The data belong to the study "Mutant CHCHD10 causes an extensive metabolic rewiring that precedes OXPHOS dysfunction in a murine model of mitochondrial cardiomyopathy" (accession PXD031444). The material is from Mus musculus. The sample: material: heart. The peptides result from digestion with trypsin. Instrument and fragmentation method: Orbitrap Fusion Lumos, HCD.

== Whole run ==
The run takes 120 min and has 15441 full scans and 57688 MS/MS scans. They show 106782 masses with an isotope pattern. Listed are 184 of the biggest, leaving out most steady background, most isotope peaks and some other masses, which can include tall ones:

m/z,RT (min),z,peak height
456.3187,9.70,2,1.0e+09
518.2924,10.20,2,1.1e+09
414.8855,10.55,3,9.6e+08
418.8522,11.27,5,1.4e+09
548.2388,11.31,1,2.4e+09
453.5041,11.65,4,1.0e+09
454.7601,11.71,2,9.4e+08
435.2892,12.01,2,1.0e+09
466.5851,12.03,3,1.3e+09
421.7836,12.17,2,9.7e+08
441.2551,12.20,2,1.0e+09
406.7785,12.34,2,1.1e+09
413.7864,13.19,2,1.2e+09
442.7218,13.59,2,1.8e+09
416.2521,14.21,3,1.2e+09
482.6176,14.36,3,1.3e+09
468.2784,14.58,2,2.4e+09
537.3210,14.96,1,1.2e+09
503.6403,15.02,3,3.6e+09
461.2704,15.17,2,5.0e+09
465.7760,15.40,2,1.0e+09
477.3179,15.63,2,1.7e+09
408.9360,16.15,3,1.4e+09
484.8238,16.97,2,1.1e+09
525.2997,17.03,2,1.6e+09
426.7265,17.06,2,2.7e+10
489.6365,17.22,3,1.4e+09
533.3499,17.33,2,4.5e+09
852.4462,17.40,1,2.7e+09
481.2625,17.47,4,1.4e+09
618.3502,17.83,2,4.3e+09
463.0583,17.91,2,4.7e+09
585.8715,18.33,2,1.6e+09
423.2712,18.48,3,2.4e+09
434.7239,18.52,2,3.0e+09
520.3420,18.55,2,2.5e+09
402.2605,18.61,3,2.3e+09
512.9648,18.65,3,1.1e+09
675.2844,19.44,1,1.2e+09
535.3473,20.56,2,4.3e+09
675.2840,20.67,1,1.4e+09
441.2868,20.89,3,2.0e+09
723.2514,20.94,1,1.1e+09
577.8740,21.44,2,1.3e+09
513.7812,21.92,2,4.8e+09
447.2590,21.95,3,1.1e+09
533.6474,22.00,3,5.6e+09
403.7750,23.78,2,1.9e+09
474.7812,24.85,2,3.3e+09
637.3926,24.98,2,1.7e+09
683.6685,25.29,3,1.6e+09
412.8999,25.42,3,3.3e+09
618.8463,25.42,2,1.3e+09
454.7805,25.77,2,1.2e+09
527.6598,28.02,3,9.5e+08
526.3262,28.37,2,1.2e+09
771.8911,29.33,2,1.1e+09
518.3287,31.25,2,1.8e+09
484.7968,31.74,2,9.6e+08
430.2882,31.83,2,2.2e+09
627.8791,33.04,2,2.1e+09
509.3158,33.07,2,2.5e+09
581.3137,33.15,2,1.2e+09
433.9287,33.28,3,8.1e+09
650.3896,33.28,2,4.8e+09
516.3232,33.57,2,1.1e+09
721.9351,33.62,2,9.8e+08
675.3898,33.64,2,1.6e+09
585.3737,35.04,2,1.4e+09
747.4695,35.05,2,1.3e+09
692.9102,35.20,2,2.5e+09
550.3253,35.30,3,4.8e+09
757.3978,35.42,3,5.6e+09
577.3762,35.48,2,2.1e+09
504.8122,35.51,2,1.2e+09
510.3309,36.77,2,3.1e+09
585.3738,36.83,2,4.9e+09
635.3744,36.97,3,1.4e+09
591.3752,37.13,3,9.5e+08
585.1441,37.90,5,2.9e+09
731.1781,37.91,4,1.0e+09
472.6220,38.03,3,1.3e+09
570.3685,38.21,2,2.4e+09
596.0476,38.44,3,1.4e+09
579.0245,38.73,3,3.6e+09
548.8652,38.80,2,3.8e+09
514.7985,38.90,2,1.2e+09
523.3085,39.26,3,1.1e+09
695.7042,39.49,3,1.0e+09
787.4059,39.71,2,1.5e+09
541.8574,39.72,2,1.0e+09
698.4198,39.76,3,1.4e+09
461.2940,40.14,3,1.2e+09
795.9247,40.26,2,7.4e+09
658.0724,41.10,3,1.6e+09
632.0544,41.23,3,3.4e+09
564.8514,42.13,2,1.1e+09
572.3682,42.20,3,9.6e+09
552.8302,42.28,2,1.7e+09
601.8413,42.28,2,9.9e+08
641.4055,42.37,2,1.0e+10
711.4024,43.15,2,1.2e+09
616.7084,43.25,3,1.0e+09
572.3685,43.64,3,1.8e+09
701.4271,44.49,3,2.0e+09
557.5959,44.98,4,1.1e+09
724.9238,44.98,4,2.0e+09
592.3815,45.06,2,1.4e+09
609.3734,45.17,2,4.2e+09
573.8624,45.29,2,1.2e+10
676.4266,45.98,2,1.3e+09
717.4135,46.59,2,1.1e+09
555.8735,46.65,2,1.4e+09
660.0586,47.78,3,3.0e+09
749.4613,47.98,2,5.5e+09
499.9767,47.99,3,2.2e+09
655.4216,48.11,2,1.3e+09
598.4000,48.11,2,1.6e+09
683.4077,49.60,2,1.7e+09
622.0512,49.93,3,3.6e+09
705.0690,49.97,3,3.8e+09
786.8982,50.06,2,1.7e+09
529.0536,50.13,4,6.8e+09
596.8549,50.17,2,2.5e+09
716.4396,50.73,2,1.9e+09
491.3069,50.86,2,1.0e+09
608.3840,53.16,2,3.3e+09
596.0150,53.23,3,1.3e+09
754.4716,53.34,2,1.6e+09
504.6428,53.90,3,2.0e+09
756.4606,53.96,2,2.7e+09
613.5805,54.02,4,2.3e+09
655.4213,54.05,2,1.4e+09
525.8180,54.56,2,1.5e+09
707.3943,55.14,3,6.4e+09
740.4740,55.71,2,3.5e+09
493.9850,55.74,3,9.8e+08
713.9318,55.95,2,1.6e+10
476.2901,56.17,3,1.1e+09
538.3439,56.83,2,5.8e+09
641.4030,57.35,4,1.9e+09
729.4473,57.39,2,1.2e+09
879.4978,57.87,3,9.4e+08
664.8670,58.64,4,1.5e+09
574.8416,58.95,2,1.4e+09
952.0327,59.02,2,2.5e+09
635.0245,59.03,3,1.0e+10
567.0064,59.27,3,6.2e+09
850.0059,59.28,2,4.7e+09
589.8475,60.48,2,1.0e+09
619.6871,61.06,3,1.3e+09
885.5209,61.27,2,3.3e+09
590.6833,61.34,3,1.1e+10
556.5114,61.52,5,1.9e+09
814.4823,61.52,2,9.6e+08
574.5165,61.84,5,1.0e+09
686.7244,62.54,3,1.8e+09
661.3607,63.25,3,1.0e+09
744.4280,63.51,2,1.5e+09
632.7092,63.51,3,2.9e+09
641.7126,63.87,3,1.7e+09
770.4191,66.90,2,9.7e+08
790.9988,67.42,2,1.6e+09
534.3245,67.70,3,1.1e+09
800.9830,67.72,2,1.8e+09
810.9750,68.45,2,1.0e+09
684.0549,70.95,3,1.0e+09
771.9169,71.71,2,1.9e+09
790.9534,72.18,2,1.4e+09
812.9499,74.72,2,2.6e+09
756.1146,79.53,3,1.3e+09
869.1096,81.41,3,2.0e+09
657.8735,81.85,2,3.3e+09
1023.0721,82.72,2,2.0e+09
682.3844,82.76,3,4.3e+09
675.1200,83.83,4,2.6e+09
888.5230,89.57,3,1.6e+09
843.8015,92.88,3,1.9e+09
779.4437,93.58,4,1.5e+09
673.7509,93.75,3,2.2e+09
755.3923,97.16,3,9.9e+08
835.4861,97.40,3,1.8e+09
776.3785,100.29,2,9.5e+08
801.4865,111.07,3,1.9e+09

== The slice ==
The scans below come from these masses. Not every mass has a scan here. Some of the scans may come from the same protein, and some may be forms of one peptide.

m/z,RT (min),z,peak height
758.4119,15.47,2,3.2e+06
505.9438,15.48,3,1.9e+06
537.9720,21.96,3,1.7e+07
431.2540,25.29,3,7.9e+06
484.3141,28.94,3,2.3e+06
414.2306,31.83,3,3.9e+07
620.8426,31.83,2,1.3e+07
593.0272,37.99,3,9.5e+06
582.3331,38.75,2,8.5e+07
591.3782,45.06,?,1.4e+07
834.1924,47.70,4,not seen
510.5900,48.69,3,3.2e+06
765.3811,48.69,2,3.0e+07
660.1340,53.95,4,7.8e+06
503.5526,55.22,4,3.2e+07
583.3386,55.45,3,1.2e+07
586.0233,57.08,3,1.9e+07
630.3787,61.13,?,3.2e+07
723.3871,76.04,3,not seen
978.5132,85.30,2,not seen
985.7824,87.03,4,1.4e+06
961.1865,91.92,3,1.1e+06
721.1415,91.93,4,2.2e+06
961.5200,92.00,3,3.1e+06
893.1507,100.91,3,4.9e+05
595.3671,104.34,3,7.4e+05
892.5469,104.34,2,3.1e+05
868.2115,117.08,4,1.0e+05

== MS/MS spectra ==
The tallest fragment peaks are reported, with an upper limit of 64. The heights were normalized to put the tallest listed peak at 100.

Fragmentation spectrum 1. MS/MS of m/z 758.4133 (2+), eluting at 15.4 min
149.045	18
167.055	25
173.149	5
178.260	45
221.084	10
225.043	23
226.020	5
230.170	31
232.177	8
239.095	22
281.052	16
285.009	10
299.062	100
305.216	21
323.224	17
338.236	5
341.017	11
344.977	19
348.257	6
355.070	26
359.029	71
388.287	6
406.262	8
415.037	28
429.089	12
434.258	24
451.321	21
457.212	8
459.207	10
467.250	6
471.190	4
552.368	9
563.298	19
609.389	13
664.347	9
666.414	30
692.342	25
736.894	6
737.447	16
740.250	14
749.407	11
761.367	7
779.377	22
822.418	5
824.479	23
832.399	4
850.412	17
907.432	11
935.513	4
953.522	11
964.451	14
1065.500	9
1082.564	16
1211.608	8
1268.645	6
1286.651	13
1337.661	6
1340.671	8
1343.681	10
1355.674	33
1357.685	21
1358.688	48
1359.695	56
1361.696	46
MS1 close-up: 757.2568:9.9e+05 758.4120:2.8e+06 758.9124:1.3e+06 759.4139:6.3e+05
Candidates:
* (tmtpro)-EEESAGGTK(tmtpro) (0.99)
Source protein: NEDD8-conjugating enzyme Ubc12 (Ube2m, P61082)
Fragment assignments: y4 at 666.414, b3 at 692.342, b1 at 434.258, y6 at 824.479, b4 at 779.377, tag ion at 305.216, y1 at 451.321, b2 at 563.298, b5 at 850.412, y5 at 737.447, y8 at 1082.564, b7 at 964.451, y3 at 609.389, b6 at 907.432, y7 at 953.522, prec-18^2+ at 749.407, a3 at 664.347, y2 at 552.368, b8 at 1065.500, a1 at 406.262, b4-18 at 761.367, a5 at 822.418, b5-18 at 832.399, y7-18 at 935.513

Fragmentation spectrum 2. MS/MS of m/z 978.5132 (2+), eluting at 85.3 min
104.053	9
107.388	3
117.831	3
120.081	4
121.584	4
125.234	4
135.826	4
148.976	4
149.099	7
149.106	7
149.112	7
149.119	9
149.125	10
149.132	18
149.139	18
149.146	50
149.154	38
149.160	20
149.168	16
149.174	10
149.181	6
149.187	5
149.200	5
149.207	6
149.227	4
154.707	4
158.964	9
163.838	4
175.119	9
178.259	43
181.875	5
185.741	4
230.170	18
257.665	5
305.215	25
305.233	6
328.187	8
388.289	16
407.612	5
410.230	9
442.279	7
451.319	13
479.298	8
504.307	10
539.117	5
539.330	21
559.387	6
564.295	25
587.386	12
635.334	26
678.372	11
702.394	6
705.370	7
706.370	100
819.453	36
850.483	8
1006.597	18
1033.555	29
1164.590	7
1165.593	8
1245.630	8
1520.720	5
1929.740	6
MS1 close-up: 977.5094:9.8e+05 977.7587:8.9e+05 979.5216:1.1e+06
Candidates: unassigned

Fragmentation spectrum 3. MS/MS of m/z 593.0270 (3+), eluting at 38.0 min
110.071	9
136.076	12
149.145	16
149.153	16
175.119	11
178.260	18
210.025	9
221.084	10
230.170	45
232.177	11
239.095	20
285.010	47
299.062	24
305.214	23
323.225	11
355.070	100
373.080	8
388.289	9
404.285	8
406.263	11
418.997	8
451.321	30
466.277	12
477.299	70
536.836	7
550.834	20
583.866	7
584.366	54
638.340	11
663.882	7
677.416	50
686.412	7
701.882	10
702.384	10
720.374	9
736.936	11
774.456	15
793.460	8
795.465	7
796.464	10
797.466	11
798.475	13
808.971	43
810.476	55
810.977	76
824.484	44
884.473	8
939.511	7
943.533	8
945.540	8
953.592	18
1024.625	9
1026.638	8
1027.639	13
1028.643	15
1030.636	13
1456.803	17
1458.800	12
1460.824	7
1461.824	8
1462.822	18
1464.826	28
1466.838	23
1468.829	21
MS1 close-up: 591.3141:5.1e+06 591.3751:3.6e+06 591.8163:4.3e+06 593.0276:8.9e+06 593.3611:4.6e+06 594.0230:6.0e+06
Candidates:
* (tmtpro)-TK(tmtpro)DFPEK(tmtpro) (0.99)
Source protein: Large ribosomal subunit protein mL45 (Mrpl45, Q9D0Q7)
Fragment assignments: b3^2+ at 477.299, y3 at 677.416, y4 at 824.484, y1 at 451.321, tag ion at 305.214, b4^2+ at 550.834, b3 at 953.592, b1 at 406.263, y6^2+ at 686.412, y5 at 939.511, b6^2+ at 663.882

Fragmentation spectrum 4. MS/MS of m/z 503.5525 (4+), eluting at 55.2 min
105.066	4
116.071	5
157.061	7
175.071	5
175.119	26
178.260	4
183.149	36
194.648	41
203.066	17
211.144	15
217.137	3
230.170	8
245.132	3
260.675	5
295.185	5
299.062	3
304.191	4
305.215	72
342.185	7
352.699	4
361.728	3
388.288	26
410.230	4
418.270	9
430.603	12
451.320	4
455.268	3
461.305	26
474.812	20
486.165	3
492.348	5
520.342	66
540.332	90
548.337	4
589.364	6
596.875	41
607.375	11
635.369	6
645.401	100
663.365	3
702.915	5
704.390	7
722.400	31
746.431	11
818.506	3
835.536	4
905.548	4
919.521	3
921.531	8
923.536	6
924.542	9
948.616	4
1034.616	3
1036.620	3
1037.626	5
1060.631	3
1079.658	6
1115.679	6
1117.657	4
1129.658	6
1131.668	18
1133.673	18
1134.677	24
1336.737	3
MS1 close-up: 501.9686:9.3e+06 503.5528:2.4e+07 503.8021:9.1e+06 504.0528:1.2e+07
Candidates:
* SK(tmtpro)SDPIMLLK(tmtpro)DR (0.99)
Source protein: Pyruvate dehydrogenase E1 component subunit alpha, somatic form, mitochondrial (Pdha1, P35486)
Fragment assignments: y8^2+ at 645.401, y6^2+ at 540.332, tag ion at 305.215, b2 at 520.342, y7^2+ at 596.875, PI-28 internal at 183.149, b4 at 722.400, y1 at 175.119, y5^2+ at 474.812, SD internal at 203.066, PI internal at 211.144, y8^3+ at 430.603, y10^2+ at 746.431, b3 at 607.375, y4^2+ at 418.270, b4-18 at 704.390, PIM internal at 342.185, y6 at 1079.658, b3-18 at 589.364, K(tmtpro)SD internal at 635.369, b3-18^2+ at 295.185, b2^2+ at 260.675, SD-28 internal at 175.071, y9^2+ at 702.915, a2 at 492.348, K(tmtpro)D internal at 548.337, b5^2+ at 410.230, b3^2+ at 304.191, y4 at 835.536, b4-18^2+ at 352.699, y5 at 948.616, IM-28 internal at 217.137, y3^2+ at 361.728, PIML internal at 455.268, IM internal at 245.132, y4-17 at 818.506

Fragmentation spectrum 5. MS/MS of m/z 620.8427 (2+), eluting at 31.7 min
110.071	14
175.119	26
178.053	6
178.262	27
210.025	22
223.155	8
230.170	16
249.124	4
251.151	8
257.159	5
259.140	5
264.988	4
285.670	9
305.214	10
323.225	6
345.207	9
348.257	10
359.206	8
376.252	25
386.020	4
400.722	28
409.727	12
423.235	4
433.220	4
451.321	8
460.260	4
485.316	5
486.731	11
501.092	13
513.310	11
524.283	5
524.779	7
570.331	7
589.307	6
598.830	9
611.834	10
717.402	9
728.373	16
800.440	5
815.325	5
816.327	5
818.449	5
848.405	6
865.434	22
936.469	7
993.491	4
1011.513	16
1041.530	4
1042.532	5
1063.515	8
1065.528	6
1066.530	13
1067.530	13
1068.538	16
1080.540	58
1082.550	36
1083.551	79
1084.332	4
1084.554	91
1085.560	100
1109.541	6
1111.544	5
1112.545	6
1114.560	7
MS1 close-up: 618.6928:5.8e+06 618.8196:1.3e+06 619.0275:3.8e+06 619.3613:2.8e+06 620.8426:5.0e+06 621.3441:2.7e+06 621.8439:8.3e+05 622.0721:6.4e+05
Candidates:
* (tmtpro)-AHGFTFTR (0.99)
Source protein: Pyruvate dehydrogenase E1 component subunit alpha, somatic form, mitochondrial (Pdha1, P35486)
Fragment assignments: b5-18^2+ at 400.722, y1 at 175.119, b1 at 376.252, y7 at 865.434, y6 at 728.373, immonium H at 110.071, b5^2+ at 409.727, b2 at 513.310, tag ion at 305.214, a1 at 348.257, prec-18^2+ at 611.834, b4 at 717.402, b4^2+ at 359.206, b7-18^2+ at 524.779, b3 at 570.331, y7-17 at 848.405, y2-17 at 259.140, a2 at 485.316, b5 at 818.449, b5-18 at 800.440, y4 at 524.283, y7^2+ at 433.220, y3 at 423.235

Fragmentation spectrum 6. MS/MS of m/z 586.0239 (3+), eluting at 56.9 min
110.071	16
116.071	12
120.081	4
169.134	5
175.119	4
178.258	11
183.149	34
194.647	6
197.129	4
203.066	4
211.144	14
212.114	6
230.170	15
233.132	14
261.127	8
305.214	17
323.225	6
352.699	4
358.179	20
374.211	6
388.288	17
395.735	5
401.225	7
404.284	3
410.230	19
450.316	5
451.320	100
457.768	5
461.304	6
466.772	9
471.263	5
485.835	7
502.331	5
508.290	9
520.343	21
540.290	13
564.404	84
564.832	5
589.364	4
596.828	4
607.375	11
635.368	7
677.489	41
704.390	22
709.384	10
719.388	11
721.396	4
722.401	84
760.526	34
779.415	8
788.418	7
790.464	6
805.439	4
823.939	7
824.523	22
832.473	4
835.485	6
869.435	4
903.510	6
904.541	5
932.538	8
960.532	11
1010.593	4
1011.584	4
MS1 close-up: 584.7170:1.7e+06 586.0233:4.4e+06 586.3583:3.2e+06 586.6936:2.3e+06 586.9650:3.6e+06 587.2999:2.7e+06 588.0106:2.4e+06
Relative to scan 4, the neutral mass is about 255.13 Da lighter. The peaks in common include that scan's b2, b3, b4 and b5^2+. Moved by the same mass: scan 4's y6 to 824.523 (y4 here).
Candidates:
* SK(tmtpro)SDPIM(ox)LLK(tmtpro) (0.99)
Source protein: Pyruvate dehydrogenase E1 component subunit alpha, somatic form, mitochondrial (Pdha1, P35486)
Fragment assignments: y1 at 451.320, b4 at 722.401, y2 at 564.404, y3 at 677.489, PI-28 internal at 183.149, y4-64 at 760.526, y4 at 824.523, b4-18 at 704.390, b2 at 520.343, PIM(ox) internal at 358.179, b5^2+ at 410.230, tag ion at 305.214, PI internal at 211.144, IM(ox)-28 internal at 233.132, b7^2+ at 540.290, b3 at 607.375, b6^2+ at 466.772, IM(ox) internal at 261.127, b6 at 932.538, K(tmtpro)SD internal at 635.368, b5-18^2+ at 401.225, IM(ox)L internal at 374.211, b2-18 at 502.331, PIM(ox)L internal at 471.263, a6 at 904.541, b6-18^2+ at 457.768, SD internal at 203.066, b8^2+ at 596.828, b4-18^2+ at 352.699, b3-18 at 589.364

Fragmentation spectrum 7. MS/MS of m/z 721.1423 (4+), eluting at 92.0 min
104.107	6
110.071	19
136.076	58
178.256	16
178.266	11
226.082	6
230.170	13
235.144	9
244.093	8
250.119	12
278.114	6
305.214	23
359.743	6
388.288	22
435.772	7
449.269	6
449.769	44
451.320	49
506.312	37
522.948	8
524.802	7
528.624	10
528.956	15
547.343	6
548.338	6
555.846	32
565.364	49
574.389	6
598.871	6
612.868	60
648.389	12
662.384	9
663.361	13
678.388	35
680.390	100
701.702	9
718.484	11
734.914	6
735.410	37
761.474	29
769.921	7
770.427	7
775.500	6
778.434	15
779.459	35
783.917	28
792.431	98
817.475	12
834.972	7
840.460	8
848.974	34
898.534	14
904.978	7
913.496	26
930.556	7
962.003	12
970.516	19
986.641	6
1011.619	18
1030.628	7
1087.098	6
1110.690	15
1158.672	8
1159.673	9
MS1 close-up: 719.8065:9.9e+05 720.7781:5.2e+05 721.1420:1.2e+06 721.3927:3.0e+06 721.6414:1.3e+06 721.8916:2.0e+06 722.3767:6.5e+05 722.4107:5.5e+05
Candidates:
* (tmtpro)-LETLHLVNMNNIENYVDNK(tmtpro) (0.99)
Source protein: Fibroleukin (Fgl2, P12804)
Fragment assignments: y3 at 680.390, b11^2+ at 792.431, b8^2+ at 612.868, immonium Y at 136.076, y1 at 451.320, y2 at 565.364, b5^2+ at 449.769, b10^2+ at 735.410, b6^2+ at 506.312, y4 at 779.459, b9^2+ at 678.388, b12^2+ at 848.974, b7^2+ at 555.846, b4 at 761.474, b11-17^2+ at 783.917, b13^2+ at 913.496, tag ion at 305.214, b14^2+ at 970.516, immonium H at 110.071, b6 at 1011.619, b7 at 1110.690, b5 at 898.534, y3-17 at 663.361, b3 at 648.389, NY-28 internal at 250.119, b14-17^2+ at 962.003, y3-18 at 662.384, EN internal at 244.093, b12-17^2+ at 840.460, b13-17^2+ at 904.978, y2-17 at 548.338, EN-18 internal at 226.082, b2 at 547.343, NY internal at 278.114

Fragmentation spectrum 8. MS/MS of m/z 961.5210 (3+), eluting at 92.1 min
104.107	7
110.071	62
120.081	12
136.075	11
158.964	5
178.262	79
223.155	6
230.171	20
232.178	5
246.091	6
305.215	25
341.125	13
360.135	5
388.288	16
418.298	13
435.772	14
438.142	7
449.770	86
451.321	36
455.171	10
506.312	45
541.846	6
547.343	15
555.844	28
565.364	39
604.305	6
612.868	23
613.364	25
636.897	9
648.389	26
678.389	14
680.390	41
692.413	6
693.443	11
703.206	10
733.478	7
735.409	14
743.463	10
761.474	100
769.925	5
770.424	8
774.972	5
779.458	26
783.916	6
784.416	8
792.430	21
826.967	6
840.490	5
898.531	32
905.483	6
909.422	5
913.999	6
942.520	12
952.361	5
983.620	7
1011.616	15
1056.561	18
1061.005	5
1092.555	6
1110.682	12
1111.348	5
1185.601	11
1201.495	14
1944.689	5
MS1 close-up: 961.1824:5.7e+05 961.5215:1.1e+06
Candidates:
* (tmtpro)-LETLHLVNMNNIENYVDNK(tmtpro) at M+1 (0.99)
Source protein: Fibroleukin (Fgl2, P12804)
Fragment assignments: b4 at 761.474, b5^2+ at 449.770, immonium H at 110.071, b6^2+ at 506.312, y3 at 680.390, y2 at 565.364, y1 at 451.321, b5 at 898.531, b7^2+ at 555.844, y4 at 779.458, b3 at 648.389, b8^2+ isotope at 613.364, tag ion at 305.215, b8^2+ at 612.868, b11^2+ at 792.430, y6 at 1056.561, b2 at 547.343, b6 at 1011.616, b10^2+ at 735.409, b9^2+ at 678.389, b1 at 418.298, y5 at 942.520, b7 at 1110.682, y7 at 1185.601, immonium Y at 136.075, b4-18 at 743.463, b11-17^2+ isotope at 784.416, a4 at 733.478, a6 at 983.620, NM internal at 246.091, b11-17^2+ at 783.916, NMN internal at 360.135

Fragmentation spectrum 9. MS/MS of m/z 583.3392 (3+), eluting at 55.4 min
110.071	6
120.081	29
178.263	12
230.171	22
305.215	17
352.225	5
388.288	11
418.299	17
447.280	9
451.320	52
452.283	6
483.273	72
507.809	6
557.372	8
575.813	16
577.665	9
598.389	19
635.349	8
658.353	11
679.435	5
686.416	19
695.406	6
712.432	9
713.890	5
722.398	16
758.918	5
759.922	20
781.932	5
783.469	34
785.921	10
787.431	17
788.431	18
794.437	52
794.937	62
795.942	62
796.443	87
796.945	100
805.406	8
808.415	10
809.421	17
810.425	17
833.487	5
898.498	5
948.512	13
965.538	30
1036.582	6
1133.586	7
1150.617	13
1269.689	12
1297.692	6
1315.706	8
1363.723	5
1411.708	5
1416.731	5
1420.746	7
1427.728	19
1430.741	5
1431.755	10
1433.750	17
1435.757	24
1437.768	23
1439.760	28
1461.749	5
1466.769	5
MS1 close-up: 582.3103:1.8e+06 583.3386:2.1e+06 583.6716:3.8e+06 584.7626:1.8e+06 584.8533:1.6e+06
Candidates:
* (tmtpro)-IREFDANFK(tmtpro) (0.99)
Source protein: Large ribosomal subunit protein mL45 (Mrpl45, Q9D0Q7)
Fragment assignments: b5^2+ at 483.273, y1 at 451.320, y4 at 783.469, b5 at 965.538, immonium F at 120.081, b3-17 at 686.416, y2 at 598.389, b1 at 418.299, tag ion at 305.215, b7^2+ at 575.813, b5-17 at 948.512, b7 at 1150.617, a8 at 1269.689, prec-17^3+ at 577.665, y3 at 712.432, b2-17 at 557.372, b7-17 at 1133.586, b8 at 1297.692, b6 at 1036.582, y3-17 at 695.406, b3^2+ at 352.225, b4-17 at 833.487, y5 at 898.498

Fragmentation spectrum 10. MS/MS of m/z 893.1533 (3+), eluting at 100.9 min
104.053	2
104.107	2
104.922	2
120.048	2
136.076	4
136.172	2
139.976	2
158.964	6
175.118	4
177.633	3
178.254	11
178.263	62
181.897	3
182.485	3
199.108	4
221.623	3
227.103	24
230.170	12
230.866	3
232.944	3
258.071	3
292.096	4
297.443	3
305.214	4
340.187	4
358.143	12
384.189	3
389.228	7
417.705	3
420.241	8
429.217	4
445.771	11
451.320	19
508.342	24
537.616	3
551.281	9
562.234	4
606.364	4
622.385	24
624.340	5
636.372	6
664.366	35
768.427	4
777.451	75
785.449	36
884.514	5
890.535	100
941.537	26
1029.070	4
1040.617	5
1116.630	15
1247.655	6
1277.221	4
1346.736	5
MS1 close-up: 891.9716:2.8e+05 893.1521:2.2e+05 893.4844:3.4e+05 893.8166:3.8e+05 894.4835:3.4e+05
Candidates:
* (tmtpro)-DMIILPEMVGSM(ox)VGVYNGK(tmtpro) (0.90)
Source protein: Small ribosomal subunit protein uS19 (Rps15, P62843)
Fragment assignments: b5 at 890.535, b4 at 777.451, y4 at 785.449, b3 at 664.366, y6 at 941.537, y2 at 508.342, y3 at 622.385, PE internal at 227.103, y1 at 451.320, b7 at 1116.630, PEM internal at 358.143, b2 at 551.281, b1 at 420.241, a3 at 636.372, b9 at 1346.736, y5 at 884.514, tag ion at 305.214, GSM(ox) internal at 292.096, y4-17 at 768.427, LPE internal at 340.187, PE-28 internal at 199.108, immonium Y at 136.076, immonium M at 104.053

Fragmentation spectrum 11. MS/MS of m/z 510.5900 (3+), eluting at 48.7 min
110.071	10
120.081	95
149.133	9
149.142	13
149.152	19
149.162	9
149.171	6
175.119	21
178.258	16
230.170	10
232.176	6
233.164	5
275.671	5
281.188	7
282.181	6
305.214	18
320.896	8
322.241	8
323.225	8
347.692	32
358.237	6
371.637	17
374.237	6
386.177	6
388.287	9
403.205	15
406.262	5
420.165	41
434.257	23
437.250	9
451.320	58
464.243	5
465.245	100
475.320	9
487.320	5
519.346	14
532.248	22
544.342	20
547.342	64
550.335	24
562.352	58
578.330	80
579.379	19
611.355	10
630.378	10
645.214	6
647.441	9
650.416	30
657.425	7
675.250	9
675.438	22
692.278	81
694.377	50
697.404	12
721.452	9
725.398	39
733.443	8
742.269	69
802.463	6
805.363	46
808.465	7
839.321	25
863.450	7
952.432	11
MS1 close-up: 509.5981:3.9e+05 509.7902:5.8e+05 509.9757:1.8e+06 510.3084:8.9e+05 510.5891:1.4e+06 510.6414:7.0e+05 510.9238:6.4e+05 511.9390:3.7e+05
Candidates:
* (tmtpro)-C(cam)IFIC(cam)ENNR (0.99)
Source protein: Pyruvate dehydrogenase E1 component subunit alpha, somatic form, mitochondrial (Pdha1, P35486)
Fragment assignments: b1 at 465.245, immonium F at 120.081, y5 at 692.278, b2 at 578.330, y6 at 805.363, b3 at 725.398, a2 at 550.335, y4 at 532.248, y1 at 175.119, tag ion at 305.214, y3 at 403.205, a3 at 697.404, y7 at 952.432, a1 at 437.250, y5-17 at 675.250, y3-17 at 386.177

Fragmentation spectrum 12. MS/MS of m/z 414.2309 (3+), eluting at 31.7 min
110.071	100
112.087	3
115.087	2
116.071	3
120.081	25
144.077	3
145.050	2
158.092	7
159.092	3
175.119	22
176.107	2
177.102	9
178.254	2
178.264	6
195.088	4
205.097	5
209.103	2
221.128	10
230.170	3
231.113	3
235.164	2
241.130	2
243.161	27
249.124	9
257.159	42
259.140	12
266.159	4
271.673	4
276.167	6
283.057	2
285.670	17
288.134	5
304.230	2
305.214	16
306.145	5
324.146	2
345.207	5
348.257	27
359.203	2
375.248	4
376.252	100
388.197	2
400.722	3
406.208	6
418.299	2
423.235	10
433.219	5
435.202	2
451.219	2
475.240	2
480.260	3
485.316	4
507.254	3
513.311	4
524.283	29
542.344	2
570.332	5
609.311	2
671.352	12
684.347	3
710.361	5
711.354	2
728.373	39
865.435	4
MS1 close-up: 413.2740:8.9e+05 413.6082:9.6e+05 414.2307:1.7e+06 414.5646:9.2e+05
Same neutral mass as scan 5, in a different charge state and at about the same time. Recurring here: that scan's b3, b4^2+, y1, y3, y4, y6, y7 and y7^2+.
Candidates:
* (tmtpro)-AHGFTFTR (0.99)
Source protein: Pyruvate dehydrogenase E1 component subunit alpha, somatic form, mitochondrial (Pdha1, P35486)
Fragment assignments: b1 at 376.252, immonium H at 110.071, b2^2+ at 257.159, y6 at 728.373, y4 at 524.283, a1 at 348.257, immonium F at 120.081, y1 at 175.119, b3^2+ at 285.670, tag ion at 305.214, y2-17 at 259.140, y5 at 671.352, FT-28 internal at 221.128, y3 at 423.235, FT internal at 249.124, GF-28 internal at 177.102, y1-17 at 158.092, y2 at 276.167, y3-17 at 406.208, GFT internal at 306.145, b3 at 570.332, y7^2+ at 433.219, GF internal at 205.097, GFT-18 internal at 288.134, y6-18 at 710.361, y7 at 865.435, HG internal at 195.088, a2 at 485.316, b2 at 513.311, b5-18^2+ at 400.722, immonium R-17 at 112.087, FT-18 internal at 231.113, y4-17 at 507.254, b4^2+ at 359.203

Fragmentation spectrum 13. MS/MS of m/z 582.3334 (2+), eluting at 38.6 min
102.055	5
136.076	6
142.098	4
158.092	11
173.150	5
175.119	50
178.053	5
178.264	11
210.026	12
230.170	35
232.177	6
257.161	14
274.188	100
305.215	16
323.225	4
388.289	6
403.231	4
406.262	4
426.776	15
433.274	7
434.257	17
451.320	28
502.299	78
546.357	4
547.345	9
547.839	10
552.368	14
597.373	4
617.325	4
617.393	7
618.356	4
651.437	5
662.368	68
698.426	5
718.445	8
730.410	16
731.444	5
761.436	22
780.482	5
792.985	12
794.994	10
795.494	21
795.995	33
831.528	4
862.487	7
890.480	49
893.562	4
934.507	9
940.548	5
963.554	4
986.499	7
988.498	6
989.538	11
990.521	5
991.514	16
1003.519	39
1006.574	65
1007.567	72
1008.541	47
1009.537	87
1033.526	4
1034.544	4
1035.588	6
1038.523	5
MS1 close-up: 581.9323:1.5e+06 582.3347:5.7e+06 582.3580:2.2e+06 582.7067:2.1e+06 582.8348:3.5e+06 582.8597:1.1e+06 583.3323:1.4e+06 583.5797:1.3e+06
Candidates:
* (tmtpro)-EIDVEVR (0.99)
Source protein: Pyruvate dehydrogenase E1 component subunit alpha, somatic form, mitochondrial (Pdha1, P35486)
Fragment assignments: y2 at 274.188, y4 at 502.299, b3 at 662.368, y1 at 175.119, b5 at 890.480, b4 at 761.436, b1 at 434.257, tag ion at 305.215, y6 at 730.410, y2-17 at 257.161, y1-17 at 158.092, b2 at 547.345, a5 at 862.487, immonium E at 102.055, y3 at 403.231, y5 at 617.325, a1 at 406.262

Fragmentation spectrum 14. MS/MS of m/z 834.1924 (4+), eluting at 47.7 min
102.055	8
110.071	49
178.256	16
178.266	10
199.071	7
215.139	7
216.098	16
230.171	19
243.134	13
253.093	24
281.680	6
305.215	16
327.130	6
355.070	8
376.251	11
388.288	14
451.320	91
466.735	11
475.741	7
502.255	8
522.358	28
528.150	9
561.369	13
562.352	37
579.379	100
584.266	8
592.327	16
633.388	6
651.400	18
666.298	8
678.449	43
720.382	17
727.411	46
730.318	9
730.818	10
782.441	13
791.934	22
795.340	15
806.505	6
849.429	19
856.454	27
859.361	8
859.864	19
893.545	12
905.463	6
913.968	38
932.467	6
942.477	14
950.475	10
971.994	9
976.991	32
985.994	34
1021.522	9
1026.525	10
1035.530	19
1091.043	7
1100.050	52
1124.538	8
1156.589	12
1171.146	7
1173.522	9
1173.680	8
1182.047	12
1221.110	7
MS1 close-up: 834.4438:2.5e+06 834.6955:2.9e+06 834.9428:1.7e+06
Candidates:
* (tmtpro)-ASEQETAK(tmtpro)EEDGSVELESQVQK(tmtpro) (0.99)
Source protein: Protein ARK2N (Ark2n, Q8BH50)
Fragment assignments: y2 at 579.379, y1 at 451.320, b15^2+ at 1100.050, b8^2+ at 727.411, y3 at 678.449, b11^2+ at 913.968, y2-17 at 562.352, b13^2+ at 985.994, b13-18^2+ at 976.991, b10^2+ at 856.454, b9^2+ at 791.934, b5 at 849.429, b14^2+ at 1035.530, b4 at 720.382, SQ internal at 216.098, b3 at 592.327, tag ion at 305.215, b12^2+ at 942.477, y2-18 at 561.369, EL internal at 243.134, b16^2+ at 1156.589, y5 at 893.545, b1 at 376.251, b14-18^2+ at 1026.525, b6 at 950.475, b7 at 1021.522, immonium E at 102.055, b15-18^2+ at 1091.043, b17^2+ at 1221.110, EL-28 internal at 215.139, y4 at 806.505, y2-17^2+ at 281.680, b6-18 at 932.467, AK(tmtpro)E internal at 633.388

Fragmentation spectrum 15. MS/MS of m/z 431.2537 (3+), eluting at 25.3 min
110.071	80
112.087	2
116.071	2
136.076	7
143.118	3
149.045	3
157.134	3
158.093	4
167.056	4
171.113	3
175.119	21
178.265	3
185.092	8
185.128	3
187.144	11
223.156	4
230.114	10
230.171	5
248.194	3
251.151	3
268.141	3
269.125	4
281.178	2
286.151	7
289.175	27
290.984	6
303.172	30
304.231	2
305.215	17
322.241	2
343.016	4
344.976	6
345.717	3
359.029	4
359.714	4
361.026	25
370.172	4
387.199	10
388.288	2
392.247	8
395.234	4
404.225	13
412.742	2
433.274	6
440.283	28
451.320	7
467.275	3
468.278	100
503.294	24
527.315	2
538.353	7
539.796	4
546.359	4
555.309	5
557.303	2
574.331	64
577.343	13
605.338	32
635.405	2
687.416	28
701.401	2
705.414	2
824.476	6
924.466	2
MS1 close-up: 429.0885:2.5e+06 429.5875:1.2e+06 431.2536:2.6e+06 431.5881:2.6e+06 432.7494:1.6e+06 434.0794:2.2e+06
Candidates:
* (tmtpro)-YHLAVTQR (0.99)
Source protein: Amine oxidase [copper-containing] 3 (Aoc3, O70423)
Fragment assignments: b1 at 468.278, immonium H at 110.071, y5 at 574.331, b2 at 605.338, y6 at 687.416, a1 at 440.283, y4 at 503.294, y1 at 175.119, tag ion at 305.215, a2 at 577.343, y3 at 404.225, y3-17 at 387.199, TQ internal at 230.114, immonium Y at 136.076, y2-17 at 286.151, y7 at 824.476, b4^2+ at 395.234, b3^2+ at 359.714, y1-17 at 158.093, HL-28 internal at 223.156, HL internal at 251.151, LA internal at 185.128, LA-28 internal at 157.134, AV-28 internal at 143.118, AV internal at 171.113, y7^2+ at 412.742, immonium R-17 at 112.087, y5-17 at 557.303

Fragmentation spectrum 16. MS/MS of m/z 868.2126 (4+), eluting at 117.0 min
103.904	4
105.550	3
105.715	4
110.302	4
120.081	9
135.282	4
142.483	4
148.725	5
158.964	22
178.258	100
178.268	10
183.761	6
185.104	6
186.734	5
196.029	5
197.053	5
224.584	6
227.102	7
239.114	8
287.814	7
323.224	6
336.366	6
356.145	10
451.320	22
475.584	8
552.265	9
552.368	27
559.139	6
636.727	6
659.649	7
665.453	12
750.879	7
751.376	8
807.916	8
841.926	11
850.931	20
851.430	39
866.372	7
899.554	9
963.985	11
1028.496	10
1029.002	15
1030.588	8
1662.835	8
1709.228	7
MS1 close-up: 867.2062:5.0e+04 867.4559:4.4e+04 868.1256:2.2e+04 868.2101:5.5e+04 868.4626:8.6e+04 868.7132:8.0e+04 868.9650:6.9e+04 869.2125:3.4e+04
Candidates:
* (tmtpro)-THPSQSQPFADLSPEELTAVMSFLTK(tmtpro) (0.90)
Source protein: Amine oxidase [copper-containing] 3 (Aoc3, O70423)
Fragment assignments: b13^2+ isotope at 851.430, y2 at 552.368, y1 at 451.320, b13^2+ at 850.931, b16^2+ isotope at 1029.002, y3 at 665.453, b13-18^2+ at 841.926, b15^2+ at 963.985, PEE internal at 356.145, b16^2+ at 1028.496, y5 at 899.554, immonium F at 120.081, y6 at 1030.588, b11^2+ isotope at 751.376, b11^2+ at 750.879

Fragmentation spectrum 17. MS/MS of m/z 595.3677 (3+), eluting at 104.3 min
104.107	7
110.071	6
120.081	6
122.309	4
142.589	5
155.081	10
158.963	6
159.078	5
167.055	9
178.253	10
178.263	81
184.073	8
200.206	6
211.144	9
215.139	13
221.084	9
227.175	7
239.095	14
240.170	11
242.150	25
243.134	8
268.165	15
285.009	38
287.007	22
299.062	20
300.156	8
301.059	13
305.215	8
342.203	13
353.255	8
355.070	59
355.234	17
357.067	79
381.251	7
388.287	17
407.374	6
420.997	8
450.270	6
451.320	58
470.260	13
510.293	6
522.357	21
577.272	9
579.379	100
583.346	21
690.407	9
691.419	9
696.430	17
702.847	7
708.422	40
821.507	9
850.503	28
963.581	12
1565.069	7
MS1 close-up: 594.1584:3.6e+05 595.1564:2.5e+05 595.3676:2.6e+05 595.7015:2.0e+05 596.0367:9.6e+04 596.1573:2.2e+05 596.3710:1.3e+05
Candidates:
* IQLLDLPGIIEGAK(tmtpro) (0.99)
Source protein: Developmentally-regulated GTP-binding protein 1 (Drg1, P32233)
Fragment assignments: y3 at 579.379, y1 at 451.320, y4 at 708.422, b8 at 850.503, b2 at 242.150, y2 at 522.357, b5 at 583.346, b6 at 696.430, b3 at 355.234, LPG internal at 268.165, LLD internal at 342.203, QLLD internal at 470.260, b9 at 963.581, y5 at 821.507, y4-18 at 690.407, IEG internal at 300.156, tag ion at 305.215, LPGI internal at 381.251, PGIIE internal at 510.293

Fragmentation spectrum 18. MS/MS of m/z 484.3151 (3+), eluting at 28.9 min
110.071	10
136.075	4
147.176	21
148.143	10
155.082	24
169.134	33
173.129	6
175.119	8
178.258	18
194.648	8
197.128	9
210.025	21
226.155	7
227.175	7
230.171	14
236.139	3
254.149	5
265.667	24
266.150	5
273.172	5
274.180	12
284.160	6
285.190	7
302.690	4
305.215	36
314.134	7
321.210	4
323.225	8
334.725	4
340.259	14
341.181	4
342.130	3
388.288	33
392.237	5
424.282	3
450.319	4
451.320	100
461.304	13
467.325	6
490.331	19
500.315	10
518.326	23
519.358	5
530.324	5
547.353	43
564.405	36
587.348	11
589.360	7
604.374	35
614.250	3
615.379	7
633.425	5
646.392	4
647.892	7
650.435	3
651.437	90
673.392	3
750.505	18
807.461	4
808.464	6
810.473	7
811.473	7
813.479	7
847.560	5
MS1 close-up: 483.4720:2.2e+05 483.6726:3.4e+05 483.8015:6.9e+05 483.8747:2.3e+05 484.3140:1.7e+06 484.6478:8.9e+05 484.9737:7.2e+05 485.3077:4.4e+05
Candidates:
* NK(tmtpro)GPVSIK(tmtpro) (0.99)
Source protein: Splicing factor 3A subunit 1 (Sf3a1, Q8K4Z5)
Fragment assignments: y1 at 451.320, y3 at 651.437, b2 at 547.353, y2 at 564.405, tag ion at 305.215, b3 at 604.374, PV-28 internal at 169.134, b2-17^2+ at 265.667, GP internal at 155.082, K(tmtpro)G internal at 490.331, y4 at 750.505, b2^2+ at 274.180, b3-17 at 587.348, PV internal at 197.128, PVS internal at 284.160, y3-18 at 633.425, GPV internal at 254.149, b2-17 at 530.324, a2 at 519.358, b5-17^2+ at 392.237, y5 at 847.560, PVS-18 internal at 266.150, GPVS internal at 341.181, b3^2+ at 302.690, y5^2+ at 424.282

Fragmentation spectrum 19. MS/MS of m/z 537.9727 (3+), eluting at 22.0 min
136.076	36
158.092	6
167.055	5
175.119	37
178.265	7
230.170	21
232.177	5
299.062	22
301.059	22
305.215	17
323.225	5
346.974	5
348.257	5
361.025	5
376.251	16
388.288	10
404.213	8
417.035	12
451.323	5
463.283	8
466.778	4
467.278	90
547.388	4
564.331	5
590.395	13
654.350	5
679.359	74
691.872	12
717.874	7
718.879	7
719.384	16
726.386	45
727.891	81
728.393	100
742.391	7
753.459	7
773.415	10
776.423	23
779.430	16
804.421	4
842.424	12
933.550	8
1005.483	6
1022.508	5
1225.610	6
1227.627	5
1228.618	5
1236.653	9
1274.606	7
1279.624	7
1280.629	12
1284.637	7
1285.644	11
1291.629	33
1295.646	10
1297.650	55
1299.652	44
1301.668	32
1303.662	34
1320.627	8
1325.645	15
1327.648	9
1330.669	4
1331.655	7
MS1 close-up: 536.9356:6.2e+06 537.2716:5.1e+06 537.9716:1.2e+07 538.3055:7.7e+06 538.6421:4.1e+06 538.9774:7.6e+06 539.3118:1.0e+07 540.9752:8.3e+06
Candidates:
* (tmtpro)-ASTDYYK(tmtpro)R (0.99)
Source protein: Pyruvate dehydrogenase E1 component subunit alpha, somatic form, mitochondrial (Pdha1, P35486)
Fragment assignments: y4^2+ at 467.278, b4 at 679.359, y1 at 175.119, immonium Y at 136.076, tag ion at 305.215, b1 at 376.251, y2-17 at 590.395, b5 at 842.424, y7 at 1236.653, b2 at 463.283, y4 at 933.550, y3-17 at 753.459, b6 at 1005.483, y1-17 at 158.092, b3 at 564.331, a1 at 348.257

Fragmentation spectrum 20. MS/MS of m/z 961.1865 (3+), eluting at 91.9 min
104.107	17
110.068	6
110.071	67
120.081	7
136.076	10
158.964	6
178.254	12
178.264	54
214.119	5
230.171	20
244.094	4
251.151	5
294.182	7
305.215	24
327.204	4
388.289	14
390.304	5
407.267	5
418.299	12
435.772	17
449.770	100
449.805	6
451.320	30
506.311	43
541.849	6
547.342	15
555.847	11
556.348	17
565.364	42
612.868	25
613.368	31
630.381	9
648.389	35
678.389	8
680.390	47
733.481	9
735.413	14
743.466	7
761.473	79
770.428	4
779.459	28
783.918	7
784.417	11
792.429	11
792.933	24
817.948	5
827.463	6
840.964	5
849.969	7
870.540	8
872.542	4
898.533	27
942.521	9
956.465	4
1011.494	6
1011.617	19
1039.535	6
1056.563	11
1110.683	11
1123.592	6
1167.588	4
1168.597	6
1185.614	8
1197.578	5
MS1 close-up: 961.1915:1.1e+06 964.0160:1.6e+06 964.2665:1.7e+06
Same neutral mass as scan 7, at another charge and at about the same time. Recurring here: that scan's b8^2+, b9^2+, b10^2+, b11^2+, y1, y2, y3 and y4.
Candidates:
* (tmtpro)-LETLHLVNMNNIENYVDNK(tmtpro) (0.99)
Source protein: Fibroleukin (Fgl2, P12804)
Fragment assignments: b5^2+ at 449.770, b4 at 761.473, immonium H at 110.071, y3 at 680.390, b6^2+ at 506.311, y2 at 565.364, b3 at 648.389, b8^2+ isotope at 613.368, y1 at 451.320, y4 at 779.459, b5 at 898.533, b8^2+ at 612.868, tag ion at 305.215, b6 at 1011.617, b2 at 547.342, b10^2+ at 735.413, b1 at 418.299, b7^2+ at 555.847, b11-17^2+ isotope at 784.417, y6 at 1056.563, b7 at 1110.683, b11^2+ at 792.429, immonium Y at 136.076, y5 at 942.521, a4 at 733.481, b3-18 at 630.381, b9^2+ at 678.389, a5 at 870.540, y7 at 1185.614, b4-18 at 743.466, b11-17^2+ at 783.918, y6-17 at 1039.535, y7-18 isotope at 1168.597, LH internal at 251.151, a1 at 390.304, VN internal at 214.119, y7-18 at 1167.588, EN internal at 244.094, LVN internal at 327.204

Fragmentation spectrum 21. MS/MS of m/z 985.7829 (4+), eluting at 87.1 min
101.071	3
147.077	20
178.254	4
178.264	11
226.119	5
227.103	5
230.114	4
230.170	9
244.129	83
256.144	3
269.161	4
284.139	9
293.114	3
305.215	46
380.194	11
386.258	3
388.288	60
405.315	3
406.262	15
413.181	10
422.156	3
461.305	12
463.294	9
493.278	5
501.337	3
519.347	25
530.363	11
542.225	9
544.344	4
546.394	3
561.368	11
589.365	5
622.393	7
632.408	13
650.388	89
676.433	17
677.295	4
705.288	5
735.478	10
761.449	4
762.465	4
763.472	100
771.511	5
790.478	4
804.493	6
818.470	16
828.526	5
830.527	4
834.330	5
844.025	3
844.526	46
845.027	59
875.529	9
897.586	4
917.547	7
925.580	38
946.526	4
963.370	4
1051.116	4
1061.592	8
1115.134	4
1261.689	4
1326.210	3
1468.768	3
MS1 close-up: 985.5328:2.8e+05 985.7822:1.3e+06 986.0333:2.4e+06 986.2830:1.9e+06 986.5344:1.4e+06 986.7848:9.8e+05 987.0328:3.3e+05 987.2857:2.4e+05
Candidates:
* (tmtpro)-TLMIPGPQLK(tmtpro)PWEEYEETQGEAQK(tmtpro)PQ (0.99)
Source protein: Large ribosomal subunit protein mL45 (Mrpl45, Q9D0Q7)
Fragment assignments: b4 at 763.472, b3 at 650.388, y2 at 244.129, b10^2+ isotope at 845.027, b10^2+ at 844.526, tag ion at 305.215, PGPQLK(tmtpro) internal at 925.580, b2 at 519.347, y1 at 147.077, y3 at 676.433, b1 at 406.262, AQK(tmtpro) internal at 632.408, QK(tmtpro) internal at 561.368, K(tmtpro)P internal at 530.363, PGPQ internal at 380.194, a4 at 735.478, PWE internal at 413.181, PW internal at 284.139, PWEE internal at 542.225, y5 at 875.529, y7 at 1061.592, a3 at 622.393, b6 at 917.547, y4 at 804.493, y2-18 at 226.119, PGPQL internal at 493.278, PWEEY internal at 705.288, PWEEYE internal at 834.330, y2-17 at 227.103, b14^2+ at 1115.134, EAQK(tmtpro) internal at 761.449, TQ internal at 230.114, EEY internal at 422.156, LK(tmtpro) internal at 546.394, PW-28 internal at 256.144, EY internal at 293.114, b2-18 at 501.337, b20^2+ at 1468.768, immonium Q at 101.071

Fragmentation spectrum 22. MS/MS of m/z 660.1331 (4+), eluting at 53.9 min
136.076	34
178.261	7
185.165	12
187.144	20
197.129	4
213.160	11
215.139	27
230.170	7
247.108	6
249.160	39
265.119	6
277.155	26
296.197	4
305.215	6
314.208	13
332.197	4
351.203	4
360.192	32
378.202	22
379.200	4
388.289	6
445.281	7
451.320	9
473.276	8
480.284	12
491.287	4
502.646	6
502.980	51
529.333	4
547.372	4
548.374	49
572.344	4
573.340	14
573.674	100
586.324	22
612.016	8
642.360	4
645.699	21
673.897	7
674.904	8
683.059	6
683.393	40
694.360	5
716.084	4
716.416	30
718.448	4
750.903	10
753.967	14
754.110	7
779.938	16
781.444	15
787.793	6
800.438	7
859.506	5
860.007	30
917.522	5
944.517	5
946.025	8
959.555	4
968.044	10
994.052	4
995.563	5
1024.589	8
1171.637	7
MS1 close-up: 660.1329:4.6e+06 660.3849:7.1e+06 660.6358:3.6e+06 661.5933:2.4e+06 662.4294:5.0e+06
Candidates:
* LYTLVLTDPDAPSRK(tmtpro)DPK(tmtpro) (0.99)
Source protein: Phosphatidylethanolamine-binding protein 1 (Pebp1, P70296)
Fragment assignments: y10^3+ at 573.674, y8^3+ at 502.980, y2 at 548.374, y13^3+ at 683.393, a2 at 249.160, immonium Y at 136.076, b3-18 at 360.192, y10^2+ at 860.007, y14^3+ at 716.416, TL internal at 215.139, b2 at 277.155, b3 at 378.202, y12^3+ at 645.699, TL-28 internal at 187.144, y8^2+ at 753.967, TLV internal at 314.208, LV-28 internal at 185.165, LV internal at 213.160, y12^2+ at 968.044, y1 at 451.320, b4-18 at 473.276, y11^3+ at 612.016, y13^2+ at 1024.589, y15^3+ at 754.110, YT-18 internal at 247.108, y16^3+ at 787.793, tag ion at 305.215, YT internal at 265.119, y11^2+ at 917.522, TL-18 internal at 197.129, b4 at 491.287, TLV-18 internal at 296.197, y7^2+ at 718.448, b5-18 at 572.344

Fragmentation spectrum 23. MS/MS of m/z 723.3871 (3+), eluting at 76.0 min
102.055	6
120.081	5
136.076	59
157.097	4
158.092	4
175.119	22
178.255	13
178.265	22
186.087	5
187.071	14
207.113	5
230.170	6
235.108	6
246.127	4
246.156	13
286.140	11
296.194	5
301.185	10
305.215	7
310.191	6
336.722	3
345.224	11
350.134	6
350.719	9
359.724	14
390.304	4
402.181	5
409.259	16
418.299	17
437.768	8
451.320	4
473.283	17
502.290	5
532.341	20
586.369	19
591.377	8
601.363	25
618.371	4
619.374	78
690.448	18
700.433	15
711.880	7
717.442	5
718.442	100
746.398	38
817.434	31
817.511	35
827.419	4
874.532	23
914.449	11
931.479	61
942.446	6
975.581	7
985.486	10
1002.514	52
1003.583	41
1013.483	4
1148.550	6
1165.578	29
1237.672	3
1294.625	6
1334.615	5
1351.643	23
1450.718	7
Candidates:
* (tmtpro)-LNSVVGEYANAC(cam)LQVAR (0.99)
Source protein: Isoamyl acetate-hydrolyzing esterase 1 homolog (Iah1, Q9DB29)
Fragment assignments: b4 at 718.442, b3 at 619.374, y8 at 931.479, immonium Y at 136.076, y9 at 1002.514, b7 at 1003.583, y6 at 746.398, b5 at 817.511, y7 at 817.434, y10 at 1165.578, b3-18 at 601.363, b6 at 874.532, y12 at 1351.643, y1 at 175.119, b2 at 532.341, y5 at 586.369, a4 at 690.448, y4 at 473.283, b1 at 418.299, b4-18 at 700.433, GE internal at 187.071, y2 at 246.156, VGE internal at 286.140, y3 at 345.224, y8-17 at 914.449, y9-17 at 985.486, a3 at 591.377, y13 at 1450.718, tag ion at 305.215, a7 at 975.581, GEY internal at 350.134, immonium E at 102.055, y11 at 1294.625, YA internal at 235.108, y10-17 at 1148.550, C(cam)LQ internal at 402.181, AN internal at 186.087, y12-17 at 1334.615, YA-28 internal at 207.113, VG internal at 157.097, y1-17 at 158.092, a1 at 390.304, b9 at 1237.672

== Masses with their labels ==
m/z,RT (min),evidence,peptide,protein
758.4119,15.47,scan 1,(tmtpro)-EEESAGGTK(tmtpro),Ube2m
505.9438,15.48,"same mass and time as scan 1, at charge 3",(tmtpro)-EEESAGGTK(tmtpro),Ube2m
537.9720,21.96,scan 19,(tmtpro)-ASTDYYK(tmtpro)R,Pdha1
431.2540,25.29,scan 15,(tmtpro)-YHLAVTQR,Aoc3
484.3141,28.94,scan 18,NK(tmtpro)GPVSIK(tmtpro),Sf3a1
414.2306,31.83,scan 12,(tmtpro)-AHGFTFTR,Pdha1
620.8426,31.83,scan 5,(tmtpro)-AHGFTFTR,Pdha1
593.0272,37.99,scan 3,(tmtpro)-TK(tmtpro)DFPEK(tmtpro),Mrpl45
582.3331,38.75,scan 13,(tmtpro)-EIDVEVR,Pdha1
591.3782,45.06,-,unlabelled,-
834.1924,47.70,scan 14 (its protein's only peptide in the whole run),(tmtpro)-ASEQETAK(tmtpro)EEDGSVELESQVQK(tmtpro),Ark2n (rests on one peptide)
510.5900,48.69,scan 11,(tmtpro)-C(cam)IFIC(cam)ENNR,Pdha1
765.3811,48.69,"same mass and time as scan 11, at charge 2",(tmtpro)-C(cam)IFIC(cam)ENNR,Pdha1
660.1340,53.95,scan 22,LYTLVLTDPDAPSRK(tmtpro)DPK(tmtpro),Pebp1
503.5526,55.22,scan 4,SK(tmtpro)SDPIMLLK(tmtpro)DR,Pdha1
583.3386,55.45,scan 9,(tmtpro)-IREFDANFK(tmtpro),Mrpl45
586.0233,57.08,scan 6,SK(tmtpro)SDPIM(ox)LLK(tmtpro),Pdha1
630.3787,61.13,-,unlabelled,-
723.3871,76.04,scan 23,(tmtpro)-LNSVVGEYANAC(cam)LQVAR,Iah1
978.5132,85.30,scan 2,unlabelled,-
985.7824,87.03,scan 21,(tmtpro)-TLMIPGPQLK(tmtpro)PWEEYEETQGEAQK(tmtpro)PQ,Mrpl45
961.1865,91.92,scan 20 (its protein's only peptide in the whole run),(tmtpro)-LETLHLVNMNNIENYVDNK(tmtpro),Fgl2 (rests on one peptide)
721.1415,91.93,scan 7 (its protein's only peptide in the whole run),(tmtpro)-LETLHLVNMNNIENYVDNK(tmtpro),Fgl2 (rests on one peptide)
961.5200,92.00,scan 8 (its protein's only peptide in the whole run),(tmtpro)-LETLHLVNMNNIENYVDNK(tmtpro) at M+1,Fgl2 (rests on one peptide)
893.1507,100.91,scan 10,(tmtpro)-DMIILPEMVGSM(ox)VGVYNGK(tmtpro),Rps15
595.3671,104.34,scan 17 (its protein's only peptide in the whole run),IQLLDLPGIIEGAK(tmtpro),Drg1 (rests on one peptide)
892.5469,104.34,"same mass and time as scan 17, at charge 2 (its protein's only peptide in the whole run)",IQLLDLPGIIEGAK(tmtpro),Drg1 (rests on one peptide)
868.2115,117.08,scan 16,(tmtpro)-THPSQSQPFADLSPEELTAVMSFLTK(tmtpro),Aoc3

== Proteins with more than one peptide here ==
- Scans 3, 9 and 21: 3 peptides of Large ribosomal subunit protein mL45 (Mrpl45, Q9D0Q7). These scans cover residues 125-140 and 279-304 of its 306 residues.
- Scans 4, 5, 6, 11, 12, 13 and 19: 6 peptides of Pyruvate dehydrogenase E1 component subunit alpha, somatic form, mitochondrial (Pdha1, P35486). These scans cover residues 120-127, 218-226, 238-245, 312-323 and 337-343 of its 390 residues.
- Scans 15 and 16: 2 peptides of Amine oxidase [copper-containing] 3 (Aoc3, O70423). These scans cover residues 52-77 and 630-637 of its 765 residues.